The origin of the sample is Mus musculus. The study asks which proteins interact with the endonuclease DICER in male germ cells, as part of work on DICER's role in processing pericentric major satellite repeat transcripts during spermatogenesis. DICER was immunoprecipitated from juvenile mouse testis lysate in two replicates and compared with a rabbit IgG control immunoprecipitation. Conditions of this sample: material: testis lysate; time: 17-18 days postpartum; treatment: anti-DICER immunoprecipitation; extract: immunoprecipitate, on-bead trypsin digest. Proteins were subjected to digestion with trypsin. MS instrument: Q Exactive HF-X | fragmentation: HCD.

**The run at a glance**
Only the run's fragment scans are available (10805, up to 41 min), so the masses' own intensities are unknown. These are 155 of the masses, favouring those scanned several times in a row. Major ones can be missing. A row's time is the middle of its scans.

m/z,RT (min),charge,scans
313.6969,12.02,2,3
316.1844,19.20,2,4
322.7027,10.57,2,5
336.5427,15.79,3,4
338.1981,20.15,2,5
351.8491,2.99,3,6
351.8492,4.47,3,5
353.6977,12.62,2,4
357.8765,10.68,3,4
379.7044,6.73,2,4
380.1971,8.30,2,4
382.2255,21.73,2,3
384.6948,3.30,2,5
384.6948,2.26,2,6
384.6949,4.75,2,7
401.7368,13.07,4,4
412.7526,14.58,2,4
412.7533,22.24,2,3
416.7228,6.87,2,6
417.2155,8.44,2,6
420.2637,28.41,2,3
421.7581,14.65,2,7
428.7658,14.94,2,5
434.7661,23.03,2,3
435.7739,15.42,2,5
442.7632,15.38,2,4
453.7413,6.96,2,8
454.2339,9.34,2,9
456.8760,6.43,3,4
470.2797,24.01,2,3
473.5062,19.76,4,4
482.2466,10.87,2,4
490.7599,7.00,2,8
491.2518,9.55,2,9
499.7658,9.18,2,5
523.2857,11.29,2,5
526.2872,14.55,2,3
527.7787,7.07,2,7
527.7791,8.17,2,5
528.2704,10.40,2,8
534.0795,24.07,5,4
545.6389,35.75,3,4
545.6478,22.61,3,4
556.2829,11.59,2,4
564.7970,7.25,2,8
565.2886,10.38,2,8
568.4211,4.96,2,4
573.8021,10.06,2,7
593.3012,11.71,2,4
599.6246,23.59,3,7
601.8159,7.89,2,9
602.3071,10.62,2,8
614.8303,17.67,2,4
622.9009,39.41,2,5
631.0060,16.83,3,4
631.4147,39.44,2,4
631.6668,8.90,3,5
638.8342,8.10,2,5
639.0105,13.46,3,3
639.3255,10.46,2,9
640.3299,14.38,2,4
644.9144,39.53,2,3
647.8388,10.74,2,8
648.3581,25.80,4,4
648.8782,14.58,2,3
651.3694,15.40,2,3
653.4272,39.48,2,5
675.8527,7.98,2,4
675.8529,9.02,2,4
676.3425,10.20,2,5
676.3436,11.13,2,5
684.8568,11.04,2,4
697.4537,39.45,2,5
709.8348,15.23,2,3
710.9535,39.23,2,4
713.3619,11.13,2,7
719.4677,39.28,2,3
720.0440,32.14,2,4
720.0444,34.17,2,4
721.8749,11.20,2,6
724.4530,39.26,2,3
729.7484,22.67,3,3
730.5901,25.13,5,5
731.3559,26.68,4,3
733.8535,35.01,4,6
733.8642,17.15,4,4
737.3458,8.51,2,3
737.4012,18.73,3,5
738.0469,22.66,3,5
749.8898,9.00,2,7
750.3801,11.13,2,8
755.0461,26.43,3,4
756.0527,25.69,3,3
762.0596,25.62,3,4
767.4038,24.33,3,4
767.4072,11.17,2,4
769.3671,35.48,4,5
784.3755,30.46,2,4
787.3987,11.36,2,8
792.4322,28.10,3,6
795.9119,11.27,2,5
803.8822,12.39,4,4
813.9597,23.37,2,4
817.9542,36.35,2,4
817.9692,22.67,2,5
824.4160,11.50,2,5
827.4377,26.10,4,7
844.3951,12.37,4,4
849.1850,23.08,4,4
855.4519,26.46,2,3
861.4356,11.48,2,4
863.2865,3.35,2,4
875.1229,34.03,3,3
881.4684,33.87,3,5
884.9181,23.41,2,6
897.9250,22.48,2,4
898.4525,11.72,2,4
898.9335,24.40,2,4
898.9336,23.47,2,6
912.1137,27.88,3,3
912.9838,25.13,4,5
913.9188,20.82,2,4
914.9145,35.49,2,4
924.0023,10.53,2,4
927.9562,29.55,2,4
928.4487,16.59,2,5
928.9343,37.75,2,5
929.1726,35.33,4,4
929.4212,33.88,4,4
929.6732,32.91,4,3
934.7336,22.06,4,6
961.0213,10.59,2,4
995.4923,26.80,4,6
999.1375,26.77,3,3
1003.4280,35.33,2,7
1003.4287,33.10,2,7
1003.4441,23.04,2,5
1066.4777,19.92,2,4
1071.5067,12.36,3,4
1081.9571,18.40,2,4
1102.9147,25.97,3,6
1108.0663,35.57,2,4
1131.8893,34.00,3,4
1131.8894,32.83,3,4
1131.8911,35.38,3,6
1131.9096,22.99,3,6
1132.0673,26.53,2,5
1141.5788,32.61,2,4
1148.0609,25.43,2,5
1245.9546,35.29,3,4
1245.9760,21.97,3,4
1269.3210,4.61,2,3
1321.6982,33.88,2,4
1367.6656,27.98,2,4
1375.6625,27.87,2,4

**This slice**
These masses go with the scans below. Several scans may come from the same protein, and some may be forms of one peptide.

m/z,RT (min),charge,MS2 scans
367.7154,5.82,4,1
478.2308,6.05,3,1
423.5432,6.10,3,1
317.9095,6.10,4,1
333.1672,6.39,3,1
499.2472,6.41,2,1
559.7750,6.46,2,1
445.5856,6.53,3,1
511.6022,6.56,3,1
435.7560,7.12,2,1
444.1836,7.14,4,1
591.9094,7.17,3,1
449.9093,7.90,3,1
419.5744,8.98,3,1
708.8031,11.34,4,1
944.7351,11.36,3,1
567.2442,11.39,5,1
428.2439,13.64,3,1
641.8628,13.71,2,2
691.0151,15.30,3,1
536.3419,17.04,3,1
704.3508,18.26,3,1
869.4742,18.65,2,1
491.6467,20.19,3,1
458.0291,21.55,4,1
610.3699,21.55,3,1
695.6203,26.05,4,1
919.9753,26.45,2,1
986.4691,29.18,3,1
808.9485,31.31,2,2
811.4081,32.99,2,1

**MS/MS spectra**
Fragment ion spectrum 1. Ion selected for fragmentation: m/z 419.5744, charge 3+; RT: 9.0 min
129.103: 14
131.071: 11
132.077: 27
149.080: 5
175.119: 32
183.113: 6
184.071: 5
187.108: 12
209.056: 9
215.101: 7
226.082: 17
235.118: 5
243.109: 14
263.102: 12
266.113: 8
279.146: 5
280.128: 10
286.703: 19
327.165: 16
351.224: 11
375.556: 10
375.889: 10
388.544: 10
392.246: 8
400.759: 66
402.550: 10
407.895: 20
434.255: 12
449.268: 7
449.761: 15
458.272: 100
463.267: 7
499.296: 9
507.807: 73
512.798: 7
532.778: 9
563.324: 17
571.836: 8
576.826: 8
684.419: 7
Candidate peptides:
* NQVDVEIKRR - 99%
From: Rac GTPase-activating protein 1 (Racgap1, Q9WVM1)
Identified fragments: 175.119 = y1, 187.108 = int. VD-CO, 215.101 = int. VD, 226.082 = b2-NH3, 243.109 = b2, 286.703 = y4(2+), 351.224 = y5(2+), 392.246 = y6-NH3(2+), 400.759 = y6(2+), 449.268 = y7-H2O(2+), 449.761 = y7-NH3(2+), 458.272 = y7(2+), 499.296 = y8-NH3(2+), 507.807 = y8(2+), 563.324 = y9-NH3(2+), 571.836 = y9(2+), 684.419 = y5-NH3

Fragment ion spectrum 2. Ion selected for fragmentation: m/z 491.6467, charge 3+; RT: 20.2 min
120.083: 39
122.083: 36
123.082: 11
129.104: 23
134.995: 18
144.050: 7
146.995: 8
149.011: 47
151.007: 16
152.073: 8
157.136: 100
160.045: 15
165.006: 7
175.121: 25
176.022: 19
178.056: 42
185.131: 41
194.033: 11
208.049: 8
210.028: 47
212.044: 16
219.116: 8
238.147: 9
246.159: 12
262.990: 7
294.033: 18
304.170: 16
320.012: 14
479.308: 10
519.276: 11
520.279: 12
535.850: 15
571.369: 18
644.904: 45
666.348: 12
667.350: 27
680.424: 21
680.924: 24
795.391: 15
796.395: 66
Candidate peptides:
* IAFAITAIKGVGRR - 90%
From: Small ribosomal subunit protein uS13 (Rps18, P62270)
Identified fragments: 120.083 = immonium F, 157.136 = a2, 175.121 = y1, 185.131 = b2, 479.308 = y9(2+), 535.850 = y10(2+), 571.369 = y11(2+), 644.904 = y12(2+), 680.424 = y13(2+), 680.924 = y13(2+) isotope

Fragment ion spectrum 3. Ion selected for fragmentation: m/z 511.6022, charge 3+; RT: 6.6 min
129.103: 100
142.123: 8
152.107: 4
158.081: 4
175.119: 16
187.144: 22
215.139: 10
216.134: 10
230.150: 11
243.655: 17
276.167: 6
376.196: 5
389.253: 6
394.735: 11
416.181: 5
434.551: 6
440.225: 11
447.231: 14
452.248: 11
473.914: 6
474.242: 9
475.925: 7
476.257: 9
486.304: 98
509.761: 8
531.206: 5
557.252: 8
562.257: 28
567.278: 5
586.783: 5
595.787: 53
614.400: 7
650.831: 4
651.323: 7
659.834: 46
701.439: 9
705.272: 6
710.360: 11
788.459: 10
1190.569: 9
Candidate peptides:
* LTKGDDDSSKPITR - 99%
From: GPALPP motifs-containing protein 1 (Gpalpp1, Q69ZC8)
Identified fragments: 175.119 = y1, 187.144 = a2, 215.139 = b2, 216.134 = int. SK, 230.150 = int. TK, 243.655 = y4(2+), 276.167 = y2, 389.253 = y3, 394.735 = y7(2+), 416.181 = int. KGDD, 440.225 = y12(3+), 452.248 = y8(2+), 486.304 = y4, 509.761 = y9(2+), 567.278 = y10(2+), 586.783 = y11-H2O(2+), 595.787 = y11(2+), 614.400 = y5, 650.831 = y12-H2O(2+), 651.323 = y12-NH3(2+), 659.834 = y12(2+), 701.439 = y6, 710.360 = y13(2+), 788.459 = y7, 1190.569 = y11

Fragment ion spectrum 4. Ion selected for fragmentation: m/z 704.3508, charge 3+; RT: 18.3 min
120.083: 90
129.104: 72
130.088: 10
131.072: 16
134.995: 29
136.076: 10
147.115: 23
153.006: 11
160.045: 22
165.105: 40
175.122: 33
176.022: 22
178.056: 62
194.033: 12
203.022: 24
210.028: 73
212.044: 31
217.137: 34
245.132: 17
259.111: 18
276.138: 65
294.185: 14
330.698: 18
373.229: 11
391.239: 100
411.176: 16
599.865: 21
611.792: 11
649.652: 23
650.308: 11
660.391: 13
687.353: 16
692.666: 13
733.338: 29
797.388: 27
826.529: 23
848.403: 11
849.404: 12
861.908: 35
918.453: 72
Candidate peptides:
* FQLEKNEM[Oxidation]QGMVSELRR - 25%
* FQLEKNEMQGM[Oxidation]VSELRR - 15%
Too few site-determining ions to place the modification firmly.
Identified fragments under the best match: 120.083 = immonium F, 175.122 = y1, 259.111 = b2-NH3, 276.138 = b2, 330.698 = y5(2+), 660.391 = y5, 733.338 = y12(2+), 797.388 = y13(2+), 861.908 = y14(2+), 918.453 = y15(2+)

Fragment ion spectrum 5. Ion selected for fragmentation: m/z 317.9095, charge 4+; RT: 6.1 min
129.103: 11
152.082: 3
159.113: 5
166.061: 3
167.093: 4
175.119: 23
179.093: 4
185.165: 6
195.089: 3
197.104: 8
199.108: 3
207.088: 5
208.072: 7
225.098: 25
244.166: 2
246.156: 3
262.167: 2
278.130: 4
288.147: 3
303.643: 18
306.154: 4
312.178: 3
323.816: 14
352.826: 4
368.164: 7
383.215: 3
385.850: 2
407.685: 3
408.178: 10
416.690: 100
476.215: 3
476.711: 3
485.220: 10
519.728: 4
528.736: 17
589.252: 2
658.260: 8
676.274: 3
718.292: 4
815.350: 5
Candidate peptides:
* LVSHPEC[Carbamidomethyl]RDR - 99%
From: Rac GTPase-activating protein 1 (Racgap1, Q9WVM1)
Identified fragments: 175.119 = y1, 185.165 = a2, 197.104 = int. SH-CO, 207.088 = int. SH-H2O, 225.098 = int. SH, 278.130 = y6(3+), 303.643 = y4(2+), 323.816 = y7(3+), 352.826 = y8(3+), 368.164 = y5(2+), 385.850 = y9(3+), 407.685 = y6-H2O(2+), 408.178 = y6-NH3(2+), 416.690 = y6(2+), 476.215 = y7-H2O(2+), 476.711 = y7-NH3(2+), 485.220 = y7(2+), 519.728 = y8-H2O(2+), 528.736 = y8(2+), 589.252 = y4-NH3, 658.260 = int. PEC[Carbamidomethyl]RD, 718.292 = y5-NH3, 815.350 = y6-NH3

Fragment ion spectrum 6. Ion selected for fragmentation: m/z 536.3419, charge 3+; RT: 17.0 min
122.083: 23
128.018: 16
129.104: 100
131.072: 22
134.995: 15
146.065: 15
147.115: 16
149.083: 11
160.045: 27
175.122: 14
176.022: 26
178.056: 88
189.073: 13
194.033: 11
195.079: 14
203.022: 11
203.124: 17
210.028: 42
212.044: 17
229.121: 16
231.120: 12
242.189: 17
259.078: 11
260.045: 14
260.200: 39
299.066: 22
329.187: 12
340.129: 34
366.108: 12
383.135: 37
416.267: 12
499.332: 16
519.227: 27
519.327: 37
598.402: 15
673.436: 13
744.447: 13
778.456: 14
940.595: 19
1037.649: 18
Candidate peptides:
* LKQSLPPGLAVKDLK - 90%
From: Large ribosomal subunit protein eL38 (Rpl38, Q9JJI8)
Identified fragments: 129.104 = y1-H2O, 147.115 = y1, 242.189 = b2, 260.200 = y2, 519.327 = y10(2+), 673.436 = y6, 940.595 = y9, 1037.649 = y10

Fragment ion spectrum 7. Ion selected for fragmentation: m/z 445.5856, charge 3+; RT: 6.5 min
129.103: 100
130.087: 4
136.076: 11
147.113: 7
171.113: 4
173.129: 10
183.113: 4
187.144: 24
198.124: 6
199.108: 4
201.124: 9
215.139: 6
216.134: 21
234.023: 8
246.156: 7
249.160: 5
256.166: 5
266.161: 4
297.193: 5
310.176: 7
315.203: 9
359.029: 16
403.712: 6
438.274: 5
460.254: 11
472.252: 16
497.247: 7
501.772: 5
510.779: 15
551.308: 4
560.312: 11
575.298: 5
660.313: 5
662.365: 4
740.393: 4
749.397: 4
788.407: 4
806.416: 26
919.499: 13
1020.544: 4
Candidate peptides:
* SKVTLGSSHKYK - 99%
From: Melanoma-associated antigen B4 (Mageb4, A2A9R3)
Identified fragments: 129.103 = y1-H2O, 130.087 = y1-NH3, 136.076 = immonium Y, 147.113 = y1, 171.113 = int. LG, 173.129 = int. VT-CO, 183.113 = int. VT-H2O, 187.144 = int. TL-CO, 198.124 = b2-H2O, 199.108 = b2-NH3, 201.124 = int. VT, 215.139 = int. TL, 216.134 = b2, 256.166 = b5-H2O(2+), 266.161 = int. HK, 297.193 = b3-H2O, 310.176 = y2, 315.203 = b3, 403.712 = y7(2+), 438.274 = y3, 460.254 = y8(2+), 501.772 = y9-H2O(2+), 510.779 = y9(2+), 551.308 = y10-H2O(2+), 560.312 = y10(2+), 662.365 = y5, 749.397 = y6, 788.407 = y7-H2O, 806.416 = y7, 919.499 = y8, 1020.544 = y9

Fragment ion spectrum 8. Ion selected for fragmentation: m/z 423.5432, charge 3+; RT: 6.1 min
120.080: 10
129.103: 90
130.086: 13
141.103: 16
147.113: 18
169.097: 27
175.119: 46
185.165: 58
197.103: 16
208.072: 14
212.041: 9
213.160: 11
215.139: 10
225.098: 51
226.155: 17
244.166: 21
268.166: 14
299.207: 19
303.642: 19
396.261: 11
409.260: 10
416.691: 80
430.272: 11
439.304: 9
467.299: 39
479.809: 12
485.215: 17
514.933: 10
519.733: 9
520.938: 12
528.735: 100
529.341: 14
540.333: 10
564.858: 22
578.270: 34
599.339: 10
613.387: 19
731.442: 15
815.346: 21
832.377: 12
Same neutral mass as scan 5, in a different charge state and at about the same time. Shared peaks include scan 5's y1, y4(2+), y6(2+), y7(2+) and y8(2+).
Candidate peptides:
* LVSHPEC[Carbamidomethyl]RDR - 99%
From: Rac GTPase-activating protein 1 (Racgap1, Q9WVM1)
Identified fragments: 175.119 = y1, 185.165 = a2, 197.103 = int. SH-CO, 213.160 = b2, 225.098 = int. SH, 303.642 = y4(2+), 416.691 = y6(2+), 485.215 = y7(2+), 519.733 = y8-H2O(2+), 528.735 = y8(2+), 578.270 = y9(2+), 815.346 = y6-NH3, 832.377 = y6

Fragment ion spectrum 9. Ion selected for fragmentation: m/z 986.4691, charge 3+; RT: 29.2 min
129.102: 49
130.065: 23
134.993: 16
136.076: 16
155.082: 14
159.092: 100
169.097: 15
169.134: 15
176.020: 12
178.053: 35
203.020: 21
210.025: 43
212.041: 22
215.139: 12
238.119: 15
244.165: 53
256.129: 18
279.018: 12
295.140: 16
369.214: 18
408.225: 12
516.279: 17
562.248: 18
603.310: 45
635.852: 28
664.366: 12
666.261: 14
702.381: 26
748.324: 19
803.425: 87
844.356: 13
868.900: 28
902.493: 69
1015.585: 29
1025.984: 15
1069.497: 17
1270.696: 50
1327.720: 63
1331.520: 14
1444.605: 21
Candidate peptides:
* SVASASVIEKQNLEGDHNDAAM[Oxidation]ETEAPK - 40%
From: Heat shock 70 kDa protein 4L (Hspa4l, P48722), if the peptide is right
Identified fragments: 129.102 = y1-H2O, 169.097 = b2-H2O, 244.165 = y2, 664.366 = b13(2+), 1327.720 = b13, 1444.605 = y13

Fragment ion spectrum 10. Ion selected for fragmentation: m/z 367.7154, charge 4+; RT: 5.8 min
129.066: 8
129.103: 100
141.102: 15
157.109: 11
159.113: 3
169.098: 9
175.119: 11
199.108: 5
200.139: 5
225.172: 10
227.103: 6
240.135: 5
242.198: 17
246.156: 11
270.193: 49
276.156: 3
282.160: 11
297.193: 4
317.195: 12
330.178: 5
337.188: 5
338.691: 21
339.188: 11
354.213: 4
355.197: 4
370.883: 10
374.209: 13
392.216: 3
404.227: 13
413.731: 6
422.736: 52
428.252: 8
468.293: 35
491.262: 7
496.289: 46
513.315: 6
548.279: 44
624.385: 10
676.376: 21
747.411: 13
Candidate peptides:
* RIPEKPAKGSSAAR - 99%
From: Little elongation complex subunit 1 (Ice1, E9Q286)
Identified fragments: 141.102 = int. PA-CO, 157.109 = y1-H2O, 169.098 = int. PA, 175.119 = y1, 199.108 = int. PE-CO, 200.139 = int. AK, 227.103 = int. PE, 240.135 = b4-NH3(2+), 242.198 = a2, 246.156 = y2, 270.193 = b2, 276.156 = y11(4+), 282.160 = y9(3+), 297.193 = int. KPA, 317.195 = y3, 330.178 = y7-NH3(2+), 337.188 = int. PEK-H2O, 338.691 = y7(2+), 354.213 = int. PAKG, 355.197 = int. PEK, 374.209 = y8(2+), 404.227 = y4, 413.731 = y9-H2O(2+), 422.736 = y9(2+), 468.293 = a4, 491.262 = y5, 496.289 = b4, 548.279 = y6, 624.385 = b5, 676.376 = y7, 747.411 = y8

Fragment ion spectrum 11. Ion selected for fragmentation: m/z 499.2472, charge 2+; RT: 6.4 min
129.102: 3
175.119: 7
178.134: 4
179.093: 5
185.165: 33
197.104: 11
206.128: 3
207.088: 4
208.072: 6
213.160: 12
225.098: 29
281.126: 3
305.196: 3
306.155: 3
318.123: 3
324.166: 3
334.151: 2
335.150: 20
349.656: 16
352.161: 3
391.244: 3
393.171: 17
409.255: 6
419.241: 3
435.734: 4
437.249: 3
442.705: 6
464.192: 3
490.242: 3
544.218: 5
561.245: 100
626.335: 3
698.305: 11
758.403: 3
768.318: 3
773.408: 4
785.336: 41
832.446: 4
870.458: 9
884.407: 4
Compared with scan 8, this peptide measures about 271.13 Da lighter. Shared peaks include that scan's b2 and y1. Shifted by that mass, divided by the ion's charge: scan 8's y6 to 561.245 (y4 here), y6(2+) to 281.126 (y4(2+) here), y7(2+) to 349.656 (y5(2+) here), y8(2+) to 393.171 (y6(2+) here), y9(2+) to 442.705 (y7(2+) here).
Candidate peptides:
* LVSHPEC[Carbamidomethyl]R - 99%
From: Rac GTPase-activating protein 1 (Racgap1, Q9WVM1)
Identified fragments: 175.119 = y1, 185.165 = a2, 197.104 = int. SH-CO, 207.088 = int. SH-H2O, 213.160 = b2, 225.098 = int. SH, 281.126 = y4(2+), 306.155 = int. VSH-H2O, 318.123 = y2-NH3, 324.166 = int. VSH, 335.150 = y2, 349.656 = y5(2+), 393.171 = y6(2+), 409.255 = a4, 419.241 = b4-H2O, 437.249 = b4, 442.705 = y7(2+), 464.192 = y3, 490.242 = p-H2O(2+), 544.218 = y4-NH3, 561.245 = y4, 698.305 = y5, 785.336 = y6, 884.407 = y7

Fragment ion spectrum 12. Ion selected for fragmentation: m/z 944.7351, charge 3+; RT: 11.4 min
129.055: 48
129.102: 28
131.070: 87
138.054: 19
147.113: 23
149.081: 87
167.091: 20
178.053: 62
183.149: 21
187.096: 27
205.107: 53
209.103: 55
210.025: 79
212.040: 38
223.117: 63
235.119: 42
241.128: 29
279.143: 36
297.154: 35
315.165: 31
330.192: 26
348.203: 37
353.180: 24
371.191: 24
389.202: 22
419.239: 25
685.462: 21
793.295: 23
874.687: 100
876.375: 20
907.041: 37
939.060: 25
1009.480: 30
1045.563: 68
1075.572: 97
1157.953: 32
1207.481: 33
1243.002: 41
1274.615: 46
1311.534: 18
Candidate peptides:
* LPHAVC[Carbamidomethyl]C[Carbamidomethyl]EDRQHC[Carbamidomethyl]C[Carbamidomethyl]PAGYTC[Carbamidomethyl]NVK - 90%
From: Progranulin (Grn, P28798)
Identified fragments: 129.102 = y1-H2O, 147.113 = y1, 183.149 = a2, 330.192 = b3-H2O, 348.203 = b3, 419.239 = b4, 874.687 = y21(3+), 907.041 = y22(3+), 939.060 = p-NH3(3+), 1009.480 = y9, 1157.953 = y18(2+), 1207.481 = y19(2+), 1243.002 = y20(2+), 1311.534 = y21(2+)

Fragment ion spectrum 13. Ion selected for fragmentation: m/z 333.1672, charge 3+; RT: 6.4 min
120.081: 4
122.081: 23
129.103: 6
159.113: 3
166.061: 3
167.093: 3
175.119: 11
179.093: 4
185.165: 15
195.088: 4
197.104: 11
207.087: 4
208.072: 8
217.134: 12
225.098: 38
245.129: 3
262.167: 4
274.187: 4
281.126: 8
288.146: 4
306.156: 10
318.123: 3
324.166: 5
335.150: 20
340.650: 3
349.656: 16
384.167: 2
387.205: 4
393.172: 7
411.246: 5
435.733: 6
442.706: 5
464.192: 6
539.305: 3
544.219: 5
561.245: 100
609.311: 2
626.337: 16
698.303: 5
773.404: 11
The same neutral mass as scan 11, at another charge and at about the same time. Recurring here: that scan's y2, y3, y4, y4(2+), y5, y5(2+), y6(2+) and y7(2+).
Candidate peptides:
* LVSHPEC[Carbamidomethyl]R - 99%
From: Rac GTPase-activating protein 1 (Racgap1, Q9WVM1)
Identified fragments: 175.119 = y1, 185.165 = a2, 197.104 = int. SH-CO, 207.087 = int. SH-H2O, 225.098 = int. SH, 281.126 = y4(2+), 306.156 = int. VSH-H2O, 318.123 = y2-NH3, 324.166 = int. VSH, 335.150 = y2, 340.650 = y5-H2O(2+), 349.656 = y5(2+), 384.167 = y6-H2O(2+), 393.172 = y6(2+), 442.706 = y7(2+), 464.192 = y3, 544.219 = y4-NH3, 561.245 = y4, 698.303 = y5

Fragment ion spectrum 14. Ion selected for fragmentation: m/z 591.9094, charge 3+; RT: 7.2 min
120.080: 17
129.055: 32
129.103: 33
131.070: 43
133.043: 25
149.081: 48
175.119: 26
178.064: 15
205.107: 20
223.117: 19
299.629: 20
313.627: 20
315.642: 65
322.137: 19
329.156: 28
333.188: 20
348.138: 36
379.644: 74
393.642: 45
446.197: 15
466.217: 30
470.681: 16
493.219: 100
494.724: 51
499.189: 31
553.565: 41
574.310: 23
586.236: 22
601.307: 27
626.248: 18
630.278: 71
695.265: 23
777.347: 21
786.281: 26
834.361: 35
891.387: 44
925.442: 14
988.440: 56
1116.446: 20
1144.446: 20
Candidate peptides:
* DGRHC[Carbamidomethyl]C[Carbamidomethyl]PGGFHC[Carbamidomethyl]SAR - 99%
From: Progranulin (Grn, P28798)
Identified fragments: 120.080 = immonium F, 133.043 = immonium C(cam), 175.119 = y1, 313.627 = b5(2+), 315.642 = y5(2+), 329.156 = b3, 333.188 = y3, 393.642 = b6(2+), 446.197 = y8(2+), 466.217 = b4, 470.681 = b8(2+), 493.219 = y4, 494.724 = y9(2+), 499.189 = b9(2+), 553.565 = y14(3+), 586.236 = p-NH3(3+), 626.248 = b5, 630.278 = y5, 777.347 = y6, 786.281 = b6, 834.361 = y7, 891.387 = y8, 988.440 = y9, 1116.446 = a10, 1144.446 = b10

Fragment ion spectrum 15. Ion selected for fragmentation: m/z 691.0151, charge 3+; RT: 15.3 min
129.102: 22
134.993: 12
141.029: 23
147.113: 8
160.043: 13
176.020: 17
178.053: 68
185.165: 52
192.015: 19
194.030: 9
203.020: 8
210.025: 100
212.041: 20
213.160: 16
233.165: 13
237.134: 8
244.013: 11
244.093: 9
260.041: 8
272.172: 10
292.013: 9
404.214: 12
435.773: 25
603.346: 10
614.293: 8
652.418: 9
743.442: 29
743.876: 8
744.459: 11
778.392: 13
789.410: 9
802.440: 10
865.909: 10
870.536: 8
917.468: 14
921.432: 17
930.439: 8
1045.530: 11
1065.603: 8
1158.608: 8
Candidate peptides:
* LVQDEAQELQDAQAKAGEK - 99%
From: Melanoma-associated antigen B4 (Mageb4, A2A9R3)
Identified fragments: 129.102 = y1-H2O, 147.113 = y1, 185.165 = a2, 213.160 = b2, 404.214 = y4, 603.346 = y6, 743.876 = y14(2+), 802.440 = y8, 865.909 = y16(2+), 917.468 = y9, 921.432 = y17-NH3(2+), 1045.530 = y10, 1158.608 = y11

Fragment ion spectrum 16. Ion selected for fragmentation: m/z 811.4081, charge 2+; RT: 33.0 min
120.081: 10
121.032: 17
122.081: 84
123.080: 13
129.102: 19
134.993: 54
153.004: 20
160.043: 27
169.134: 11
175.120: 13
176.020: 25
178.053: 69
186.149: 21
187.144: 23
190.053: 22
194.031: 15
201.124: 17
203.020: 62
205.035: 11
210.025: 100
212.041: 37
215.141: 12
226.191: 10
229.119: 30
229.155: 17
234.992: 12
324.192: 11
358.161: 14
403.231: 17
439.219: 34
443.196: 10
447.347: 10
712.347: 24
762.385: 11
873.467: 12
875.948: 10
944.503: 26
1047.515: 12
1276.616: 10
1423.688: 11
Candidate peptides: unknown

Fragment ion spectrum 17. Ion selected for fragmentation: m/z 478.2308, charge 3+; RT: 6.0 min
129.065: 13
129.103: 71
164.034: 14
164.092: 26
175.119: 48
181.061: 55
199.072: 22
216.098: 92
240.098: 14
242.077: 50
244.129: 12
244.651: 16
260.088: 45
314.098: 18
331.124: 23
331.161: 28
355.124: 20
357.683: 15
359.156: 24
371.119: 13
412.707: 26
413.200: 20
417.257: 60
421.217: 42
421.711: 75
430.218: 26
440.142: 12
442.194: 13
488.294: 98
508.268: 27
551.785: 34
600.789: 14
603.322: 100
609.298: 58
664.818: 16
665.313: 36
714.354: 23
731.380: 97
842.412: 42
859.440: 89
Candidate peptides:
* SQDSGVQQDAGGKR - 99%
From: Little elongation complex subunit 1 (Ice1, E9Q286)
Identified fragments: 129.065 = int. AG, 175.119 = y1, 199.072 = b2-NH3, 216.098 = b2, 242.077 = int. DSG-H2O, 244.129 = int. SGV, 244.651 = y5(2+), 260.088 = int. DSG, 314.098 = b3-NH3, 331.124 = b3, 357.683 = y7-NH3(2+), 359.156 = int. DSGV, 417.257 = y4, 421.217 = y8-H2O(2+), 421.711 = y8-NH3(2+), 488.294 = y5, 508.268 = y10(2+), 551.785 = y11(2+), 600.789 = y12-NH3(2+), 603.322 = y6, 609.298 = y12(2+), 664.818 = y13-NH3(2+), 714.354 = y7-NH3, 731.380 = y7, 842.412 = y8-NH3, 859.440 = y8

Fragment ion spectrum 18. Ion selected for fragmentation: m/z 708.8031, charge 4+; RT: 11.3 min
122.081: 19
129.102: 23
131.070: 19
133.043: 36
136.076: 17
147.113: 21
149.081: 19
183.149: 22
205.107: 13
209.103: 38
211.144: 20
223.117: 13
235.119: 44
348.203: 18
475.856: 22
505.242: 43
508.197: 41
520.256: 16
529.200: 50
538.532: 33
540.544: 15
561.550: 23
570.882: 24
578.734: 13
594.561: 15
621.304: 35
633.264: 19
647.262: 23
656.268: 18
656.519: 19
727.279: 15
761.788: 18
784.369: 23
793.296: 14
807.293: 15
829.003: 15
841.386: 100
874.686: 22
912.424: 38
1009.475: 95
Same neutral mass as scan 12, in a different charge state and at about the same time. Shared peaks include that scan's b3, y1, y9 and y21(3+).
Candidate peptides:
* LPHAVC[Carbamidomethyl]C[Carbamidomethyl]EDRQHC[Carbamidomethyl]C[Carbamidomethyl]PAGYTC[Carbamidomethyl]NVK - 90%
From: Progranulin (Grn, P28798)
Identified fragments: 129.102 = y1-H2O, 133.043 = immonium C(cam), 136.076 = immonium Y, 147.113 = y1, 183.149 = a2, 209.103 = int. HA, 211.144 = b2, 235.119 = int. PH, 348.203 = b3, 505.242 = y9(2+), 520.256 = y4, 621.304 = y5, 656.268 = y11-H2O(2+), 784.369 = y6, 829.003 = y20(3+), 841.386 = y7, 874.686 = y21(3+), 912.424 = y8, 1009.475 = y9

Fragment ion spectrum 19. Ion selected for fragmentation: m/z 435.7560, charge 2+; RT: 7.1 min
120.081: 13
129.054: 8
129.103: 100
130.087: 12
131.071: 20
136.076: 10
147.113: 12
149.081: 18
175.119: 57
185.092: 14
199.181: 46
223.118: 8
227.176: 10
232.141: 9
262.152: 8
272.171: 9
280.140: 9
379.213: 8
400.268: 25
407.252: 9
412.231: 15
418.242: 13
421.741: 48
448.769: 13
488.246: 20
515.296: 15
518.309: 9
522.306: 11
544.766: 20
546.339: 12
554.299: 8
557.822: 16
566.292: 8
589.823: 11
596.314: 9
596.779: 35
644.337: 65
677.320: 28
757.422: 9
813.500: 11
Candidate peptides:
* LIEDKPR - 95%
From: Serine/arginine-rich splicing factor 6 (Srsf6, Q3TWW8)
Identified fragments: 175.119 = y1, 199.181 = a2, 227.176 = b2, 272.171 = y2, 379.213 = y6(2+), 400.268 = y3, 515.296 = y4, 644.337 = y5, 757.422 = y6

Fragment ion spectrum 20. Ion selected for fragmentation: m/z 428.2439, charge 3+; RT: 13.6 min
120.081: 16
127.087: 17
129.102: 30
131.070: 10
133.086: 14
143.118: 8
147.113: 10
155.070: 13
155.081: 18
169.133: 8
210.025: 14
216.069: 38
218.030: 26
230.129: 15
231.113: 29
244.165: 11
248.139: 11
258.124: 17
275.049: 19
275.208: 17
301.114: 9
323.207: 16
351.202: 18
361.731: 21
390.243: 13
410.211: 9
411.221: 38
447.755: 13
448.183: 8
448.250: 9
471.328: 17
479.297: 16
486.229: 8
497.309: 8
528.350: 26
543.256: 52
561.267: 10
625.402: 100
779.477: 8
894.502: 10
Candidate peptides:
* QFIDGPPGPVKK - 99%
From: Rac GTPase-activating protein 1 (Racgap1, Q9WVM1)
Identified fragments: 120.081 = immonium F, 127.087 = int. GP-CO, 129.102 = y1-H2O, 147.113 = y1, 155.081 = int. GP, 248.139 = a2, 258.124 = b2-H2O, 275.208 = y2, 351.202 = int. PGPV, 361.731 = y7(2+), 390.243 = y8(2+), 447.755 = y9(2+), 471.328 = y4, 479.297 = int. PGPVK, 486.229 = b4-H2O, 528.350 = y5, 543.256 = b5-H2O, 561.267 = b5, 625.402 = y6, 779.477 = y8, 894.502 = y9

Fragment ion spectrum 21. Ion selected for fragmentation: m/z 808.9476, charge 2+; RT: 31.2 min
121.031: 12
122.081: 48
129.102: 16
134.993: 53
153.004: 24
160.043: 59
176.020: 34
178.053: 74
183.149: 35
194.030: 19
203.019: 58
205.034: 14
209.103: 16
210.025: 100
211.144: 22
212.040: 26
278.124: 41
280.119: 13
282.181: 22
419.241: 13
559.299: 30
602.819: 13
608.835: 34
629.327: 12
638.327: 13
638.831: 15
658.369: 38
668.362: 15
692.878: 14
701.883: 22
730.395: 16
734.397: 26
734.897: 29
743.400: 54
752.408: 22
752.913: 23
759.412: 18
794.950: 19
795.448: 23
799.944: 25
Candidate peptides: no peptide assigned

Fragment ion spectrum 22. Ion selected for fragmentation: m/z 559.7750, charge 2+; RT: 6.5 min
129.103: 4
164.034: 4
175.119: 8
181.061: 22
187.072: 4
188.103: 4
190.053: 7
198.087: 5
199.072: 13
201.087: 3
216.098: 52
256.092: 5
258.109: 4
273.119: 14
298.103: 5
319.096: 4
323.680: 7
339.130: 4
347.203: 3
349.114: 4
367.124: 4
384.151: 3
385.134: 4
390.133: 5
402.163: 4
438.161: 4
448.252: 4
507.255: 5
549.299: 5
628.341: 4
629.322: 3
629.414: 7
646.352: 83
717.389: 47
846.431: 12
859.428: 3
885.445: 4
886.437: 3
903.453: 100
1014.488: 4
Candidate peptides:
* SQGEAPTTTAR - 99%
From: Melanoma-associated antigen B4 (Mageb4, A2A9R3)
Identified fragments: 175.119 = y1, 187.072 = int. GE, 188.103 = a2, 198.087 = b2-H2O, 199.072 = b2-NH3, 201.087 = int. EA, 216.098 = b2, 256.092 = b3-NH3, 258.109 = int. GEA, 273.119 = b3, 323.680 = y6(2+), 347.203 = y3, 384.151 = b4-H2O, 385.134 = b4-NH3, 402.163 = b4, 448.252 = y4, 507.255 = y10-H2O(2+), 549.299 = y5, 628.341 = y6-H2O, 629.322 = y6-NH3, 646.352 = y6, 717.389 = y7, 846.431 = y8, 885.445 = y9-H2O, 903.453 = y9, 1014.488 = y10-NH3

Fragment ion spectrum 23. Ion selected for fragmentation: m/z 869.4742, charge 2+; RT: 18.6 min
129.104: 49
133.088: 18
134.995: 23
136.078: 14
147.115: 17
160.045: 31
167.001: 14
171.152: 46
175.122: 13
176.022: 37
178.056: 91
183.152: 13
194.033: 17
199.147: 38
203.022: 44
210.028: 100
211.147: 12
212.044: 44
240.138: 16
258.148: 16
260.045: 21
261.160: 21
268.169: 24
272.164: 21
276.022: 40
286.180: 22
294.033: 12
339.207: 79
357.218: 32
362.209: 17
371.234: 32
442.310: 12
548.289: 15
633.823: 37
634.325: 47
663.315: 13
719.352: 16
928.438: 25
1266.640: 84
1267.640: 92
Candidate peptides: no confident match

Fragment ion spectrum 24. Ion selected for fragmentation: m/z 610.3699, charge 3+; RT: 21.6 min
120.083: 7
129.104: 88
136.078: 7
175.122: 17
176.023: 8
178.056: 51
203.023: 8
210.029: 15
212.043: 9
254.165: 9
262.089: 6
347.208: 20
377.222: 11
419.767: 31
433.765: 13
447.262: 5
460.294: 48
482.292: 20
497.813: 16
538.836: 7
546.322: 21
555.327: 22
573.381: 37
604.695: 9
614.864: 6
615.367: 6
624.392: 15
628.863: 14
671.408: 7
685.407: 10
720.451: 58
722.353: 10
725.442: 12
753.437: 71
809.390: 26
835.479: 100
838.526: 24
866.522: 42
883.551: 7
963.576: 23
Candidate peptides:
* KIVM[Oxidation]HKIRPHIATLR - 90%
From: Pumilio homolog 1 (Pum1, Q80U78)
Identified fragments: 175.122 = y1, 347.208 = y6-NH3(2+), 377.222 = b6(2+), 433.765 = b7(2+), 482.292 = y8(2+), 538.836 = y9(2+), 604.695 = p-NH3(3+), 628.863 = b10(2+), 671.408 = y11(2+), 685.407 = b11(2+), 725.442 = a6, 753.437 = b6, 838.526 = a7, 866.522 = b7, 963.576 = y8

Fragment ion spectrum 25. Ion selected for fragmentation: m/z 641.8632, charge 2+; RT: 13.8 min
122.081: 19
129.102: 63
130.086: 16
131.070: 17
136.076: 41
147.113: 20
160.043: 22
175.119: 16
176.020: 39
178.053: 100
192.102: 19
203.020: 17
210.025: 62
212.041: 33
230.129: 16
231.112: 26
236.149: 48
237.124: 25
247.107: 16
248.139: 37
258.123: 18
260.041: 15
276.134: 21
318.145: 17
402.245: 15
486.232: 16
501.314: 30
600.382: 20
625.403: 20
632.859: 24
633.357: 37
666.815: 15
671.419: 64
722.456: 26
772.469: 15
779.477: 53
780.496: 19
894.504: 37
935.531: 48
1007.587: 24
The same neutral mass as scan 20, at another charge and at about the same time. Recurring here: that scan's y1, y6, y8 and y9.
Candidate peptides:
* QFIDGPPGPVKK - 99%
From: Rac GTPase-activating protein 1 (Racgap1, Q9WVM1)
Identified fragments: 129.102 = y1-H2O, 130.086 = y1-NH3, 147.113 = y1, 248.139 = a2, 258.123 = b2-H2O, 276.134 = b2, 486.232 = b4-H2O, 625.403 = y6, 632.859 = p-H2O(2+), 633.357 = p-H2O(2+) isotope, 722.456 = y7, 779.477 = y8, 894.504 = y9, 1007.587 = y10

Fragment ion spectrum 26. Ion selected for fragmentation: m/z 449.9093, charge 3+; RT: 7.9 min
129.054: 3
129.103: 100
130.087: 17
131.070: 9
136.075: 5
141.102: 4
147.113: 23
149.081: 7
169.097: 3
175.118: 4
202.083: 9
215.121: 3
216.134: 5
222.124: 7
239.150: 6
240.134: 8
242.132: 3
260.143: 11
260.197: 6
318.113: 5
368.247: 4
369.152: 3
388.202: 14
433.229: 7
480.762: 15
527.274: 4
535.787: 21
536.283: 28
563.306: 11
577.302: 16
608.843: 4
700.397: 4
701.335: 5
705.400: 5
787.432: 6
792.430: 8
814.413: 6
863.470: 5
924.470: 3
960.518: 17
Candidate peptides:
* MKQPASKGEMLK - 99%
From: Melanoma-associated antigen B4 (Mageb4, A2A9R3)
Identified fragments: 129.103 = y1-H2O, 130.087 = y1-NH3, 141.102 = int. PA-CO, 147.113 = y1, 169.097 = int. PA, 216.134 = int. SK, 242.132 = b2-H2O, 260.143 = b2, 260.197 = y2, 318.113 = int. GEM, 388.202 = b3, 480.762 = y9(2+), 535.787 = y10-H2O(2+), 536.283 = y10-NH3(2+), 577.302 = y5, 608.843 = y11(2+), 705.400 = y6, 792.430 = y7, 863.470 = y8, 960.518 = y9

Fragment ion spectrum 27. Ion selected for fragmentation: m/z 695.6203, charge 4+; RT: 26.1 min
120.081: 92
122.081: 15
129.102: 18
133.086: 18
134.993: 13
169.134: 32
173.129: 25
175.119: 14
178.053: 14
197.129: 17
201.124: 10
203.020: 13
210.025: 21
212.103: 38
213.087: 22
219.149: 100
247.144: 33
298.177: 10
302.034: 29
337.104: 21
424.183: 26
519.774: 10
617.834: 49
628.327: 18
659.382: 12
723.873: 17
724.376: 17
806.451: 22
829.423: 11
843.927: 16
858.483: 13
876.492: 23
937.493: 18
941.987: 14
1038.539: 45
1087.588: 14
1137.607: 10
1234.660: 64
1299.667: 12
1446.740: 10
Candidate peptides:
* VFGPTIVAHTVPNPDPVTMFQDIKR - 90%
From: Rac GTPase-activating protein 1 (Racgap1, Q9WVM1)
Identified fragments: 120.081 = immonium F, 169.134 = int. VP-CO, 173.129 = int. TV-CO, 175.119 = y1, 197.129 = int. VP, 201.124 = int. TV, 212.103 = int. PN, 213.087 = int. PD, 219.149 = a2, 247.144 = b2, 298.177 = int. TVP, 424.183 = int. PNPD, 519.774 = y8(2+), 617.834 = y10(2+), 659.382 = y5, 723.873 = y12(2+), 724.376 = y12(2+) isotope, 806.451 = y6, 829.423 = y14(2+), 937.493 = y7, 1038.539 = y8, 1137.607 = y9, 1234.660 = y10, 1446.740 = y12

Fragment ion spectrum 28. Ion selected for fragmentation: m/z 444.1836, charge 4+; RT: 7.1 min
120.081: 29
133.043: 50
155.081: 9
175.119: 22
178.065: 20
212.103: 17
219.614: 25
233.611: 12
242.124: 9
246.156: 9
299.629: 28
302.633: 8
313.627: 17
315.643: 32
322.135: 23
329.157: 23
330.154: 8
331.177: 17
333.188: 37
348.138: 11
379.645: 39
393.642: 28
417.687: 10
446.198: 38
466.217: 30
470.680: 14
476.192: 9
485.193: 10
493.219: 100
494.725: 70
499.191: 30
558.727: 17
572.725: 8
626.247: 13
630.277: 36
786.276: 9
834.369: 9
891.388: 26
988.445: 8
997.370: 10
The same neutral mass as scan 14, at another charge and at about the same time. Shared peaks include that scan's y4, y5, y5(2+), y7, y8, y8(2+), y9 and y9(2+).
Candidate peptides:
* DGRHC[Carbamidomethyl]C[Carbamidomethyl]PGGFHC[Carbamidomethyl]SAR - 99%
From: Progranulin (Grn, P28798)
Identified fragments: 120.081 = immonium F, 133.043 = immonium C(cam), 155.081 = int. PG, 175.119 = y1, 212.103 = int. PGG, 233.611 = b4(2+), 246.156 = y2, 313.627 = b5(2+), 315.643 = y5(2+), 329.157 = b3, 330.154 = y9(3+), 333.188 = y3, 393.642 = b6(2+), 417.687 = y7(2+), 446.198 = y8(2+), 466.217 = b4, 470.680 = b8(2+), 476.192 = y4-NH3, 493.219 = y4, 494.725 = y9(2+), 499.191 = b9(2+), 572.725 = b10(2+), 626.247 = b5, 630.277 = y5, 786.276 = b6, 834.369 = y7, 891.388 = y8, 988.445 = y9, 997.370 = b9

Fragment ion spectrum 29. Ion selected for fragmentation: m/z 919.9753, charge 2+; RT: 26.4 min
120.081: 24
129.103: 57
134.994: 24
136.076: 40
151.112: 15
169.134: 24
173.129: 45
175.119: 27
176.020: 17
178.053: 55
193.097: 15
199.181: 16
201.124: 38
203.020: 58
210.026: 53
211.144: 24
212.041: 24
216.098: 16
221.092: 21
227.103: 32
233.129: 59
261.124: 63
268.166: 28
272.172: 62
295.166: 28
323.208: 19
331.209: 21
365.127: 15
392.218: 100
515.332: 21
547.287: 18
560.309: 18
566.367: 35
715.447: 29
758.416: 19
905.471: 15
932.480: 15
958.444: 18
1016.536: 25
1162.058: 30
Candidate peptides:
* SATNLGQQGKFFPAPYL - 35%
* SISSSLKQC[Carbamidomethyl]RWAYPR - 10%
More than one peptide fits the precursor and some of the fragments.
From: Rac GTPase-activating protein 1 (Racgap1, Q9WVM1), if the peptide is right
Identified fragments under the best match: 120.081 = immonium F, 136.076 = immonium Y, 295.166 = y2, 392.218 = y3, 560.309 = y5

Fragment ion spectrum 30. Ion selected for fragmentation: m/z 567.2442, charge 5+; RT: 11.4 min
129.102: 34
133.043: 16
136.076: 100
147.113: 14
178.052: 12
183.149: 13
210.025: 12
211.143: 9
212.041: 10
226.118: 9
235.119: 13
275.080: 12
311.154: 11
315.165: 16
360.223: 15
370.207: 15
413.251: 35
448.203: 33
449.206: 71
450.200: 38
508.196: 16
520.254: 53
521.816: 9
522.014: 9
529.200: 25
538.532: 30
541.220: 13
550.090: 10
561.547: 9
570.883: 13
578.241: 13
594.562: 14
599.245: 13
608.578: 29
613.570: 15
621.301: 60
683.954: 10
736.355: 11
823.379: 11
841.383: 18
Same neutral mass as scan 18, at another charge and at about the same time. The peaks in common include that scan's b2, y1, y4, y5 and y7.
Candidate peptides:
* LPHAVC[Carbamidomethyl]C[Carbamidomethyl]EDRQHC[Carbamidomethyl]C[Carbamidomethyl]PAGYTC[Carbamidomethyl]NVK - 90%
From: Progranulin (Grn, P28798)
Identified fragments: 129.102 = y1-H2O, 133.043 = immonium C(cam), 136.076 = immonium Y, 147.113 = y1, 183.149 = a2, 211.143 = b2, 226.118 = int. PAG, 235.119 = int. PH, 275.080 = int. C[Carbamidomethyl]N, 311.154 = y5(2+), 360.223 = y3, 448.203 = y8-NH3(2+), 520.254 = y4, 608.578 = b14(3+), 621.301 = y5, 823.379 = y7-H2O, 841.383 = y7

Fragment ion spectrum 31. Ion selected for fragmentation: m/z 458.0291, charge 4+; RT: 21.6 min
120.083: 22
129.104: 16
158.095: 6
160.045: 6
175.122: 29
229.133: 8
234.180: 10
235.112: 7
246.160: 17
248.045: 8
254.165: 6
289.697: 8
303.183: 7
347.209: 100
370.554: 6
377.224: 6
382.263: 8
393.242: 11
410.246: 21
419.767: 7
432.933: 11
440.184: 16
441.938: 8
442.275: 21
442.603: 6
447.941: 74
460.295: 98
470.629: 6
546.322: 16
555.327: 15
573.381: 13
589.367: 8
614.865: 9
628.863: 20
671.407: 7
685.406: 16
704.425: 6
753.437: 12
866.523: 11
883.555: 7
The same neutral mass as scan 24, at another charge and at about the same time. Shared peaks include scan 24's b6, b6(2+), b7, b10(2+), b11(2+), y1 and y11(2+).
Candidate peptides:
* KIVM[Oxidation]HKIRPHIATLR - 80%
From: Pumilio homolog 1 (Pum1, Q80U78), if the peptide is right
Identified fragments: 158.095 = y1-NH3, 175.122 = y1, 347.209 = y6-NH3(2+), 377.224 = b6(2+), 442.275 = y4-H2O, 447.941 = y11(3+), 460.295 = y4, 573.381 = y5, 628.863 = b10(2+), 671.407 = y11(2+), 685.406 = b11(2+), 753.437 = b6, 866.523 = b7

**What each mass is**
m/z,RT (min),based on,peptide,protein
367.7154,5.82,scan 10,RIPEKPAKGSSAAR,Ice1
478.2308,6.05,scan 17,SQDSGVQQDAGGKR,Ice1
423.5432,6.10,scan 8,LVSHPEC[Carbamidomethyl]RDR,Racgap1
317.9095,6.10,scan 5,LVSHPEC[Carbamidomethyl]RDR,Racgap1
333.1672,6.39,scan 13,LVSHPEC[Carbamidomethyl]R,Racgap1
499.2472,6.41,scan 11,LVSHPEC[Carbamidomethyl]R,Racgap1
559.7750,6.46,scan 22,SQGEAPTTTAR,Mageb4
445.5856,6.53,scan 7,SKVTLGSSHKYK,Mageb4
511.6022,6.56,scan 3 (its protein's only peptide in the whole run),LTKGDDDSSKPITR,Gpalpp1 (rests on one peptide)
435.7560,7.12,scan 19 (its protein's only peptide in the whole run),LIEDKPR,Srsf6 (rests on one peptide)
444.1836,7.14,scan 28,DGRHC[Carbamidomethyl]C[Carbamidomethyl]PGGFHC[Carbamidomethyl]SAR,Grn
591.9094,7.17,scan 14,DGRHC[Carbamidomethyl]C[Carbamidomethyl]PGGFHC[Carbamidomethyl]SAR,Grn
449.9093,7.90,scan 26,MKQPASKGEMLK,Mageb4
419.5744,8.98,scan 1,NQVDVEIKRR,Racgap1
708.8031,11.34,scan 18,LPHAVC[Carbamidomethyl]C[Carbamidomethyl]EDRQHC[Carbamidomethyl]C[Carbamidomethyl]PAGYTC[Carbamidomethyl]NVK,Grn
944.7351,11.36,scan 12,LPHAVC[Carbamidomethyl]C[Carbamidomethyl]EDRQHC[Carbamidomethyl]C[Carbamidomethyl]PAGYTC[Carbamidomethyl]NVK,Grn
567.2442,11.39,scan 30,LPHAVC[Carbamidomethyl]C[Carbamidomethyl]EDRQHC[Carbamidomethyl]C[Carbamidomethyl]PAGYTC[Carbamidomethyl]NVK,Grn
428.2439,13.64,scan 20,QFIDGPPGPVKK,Racgap1
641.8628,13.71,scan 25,QFIDGPPGPVKK,Racgap1
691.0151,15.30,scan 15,LVQDEAQELQDAQAKAGEK,Mageb4
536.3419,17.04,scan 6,LKQSLPPGLAVKDLK,Rpl38
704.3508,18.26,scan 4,FQLEKNEM[Oxidation]QGMVSELRR (only a guess),-
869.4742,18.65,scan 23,not assigned,-
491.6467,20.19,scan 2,IAFAITAIKGVGRR,Rps18
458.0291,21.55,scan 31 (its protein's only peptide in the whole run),KIVM[Oxidation]HKIRPHIATLR (uncertain),"Pum1, if the peptide is right (rests on one peptide)"
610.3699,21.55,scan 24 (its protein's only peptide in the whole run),KIVM[Oxidation]HKIRPHIATLR,Pum1 (rests on one peptide)
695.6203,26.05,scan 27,VFGPTIVAHTVPNPDPVTMFQDIKR,Racgap1
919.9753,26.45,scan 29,SATNLGQQGKFFPAPYL (only a guess),"Racgap1, if the peptide is right"
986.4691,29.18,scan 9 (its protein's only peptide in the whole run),SVASASVIEKQNLEGDHNDAAM[Oxidation]ETEAPK (only a guess),"Hspa4l, if the peptide is right (rests on one peptide)"
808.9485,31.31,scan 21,not assigned,-
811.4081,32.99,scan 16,not assigned,-

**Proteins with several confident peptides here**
- Scans 1, 5, 8, 11, 13, 20, 25 and 27: 5 peptides of Rac GTPase-activating protein 1 (Racgap1, Q9WVM1). These scans cover residues 78-87, 190-201, 322-331 and 500-524 of its 628 residues. Scan 29 may belong here too.
- Scans 7, 15, 22 and 26: 4 peptides of Melanoma-associated antigen B4 (Mageb4, A2A9R3). These scans cover residues 17-35, 64-74, 128-139 and 469-480 of its 556 residues.
- Scans 10 and 17: 2 peptides of Little elongation complex subunit 1 (Ice1, E9Q286). These scans cover residues 227-240 and 1788-1801 of its 2241 residues.
- Scans 12, 14, 18, 28 and 30: 2 peptides of Progranulin (Grn, P28798). These scans cover residues 467-489 and 550-564 of its 589 residues.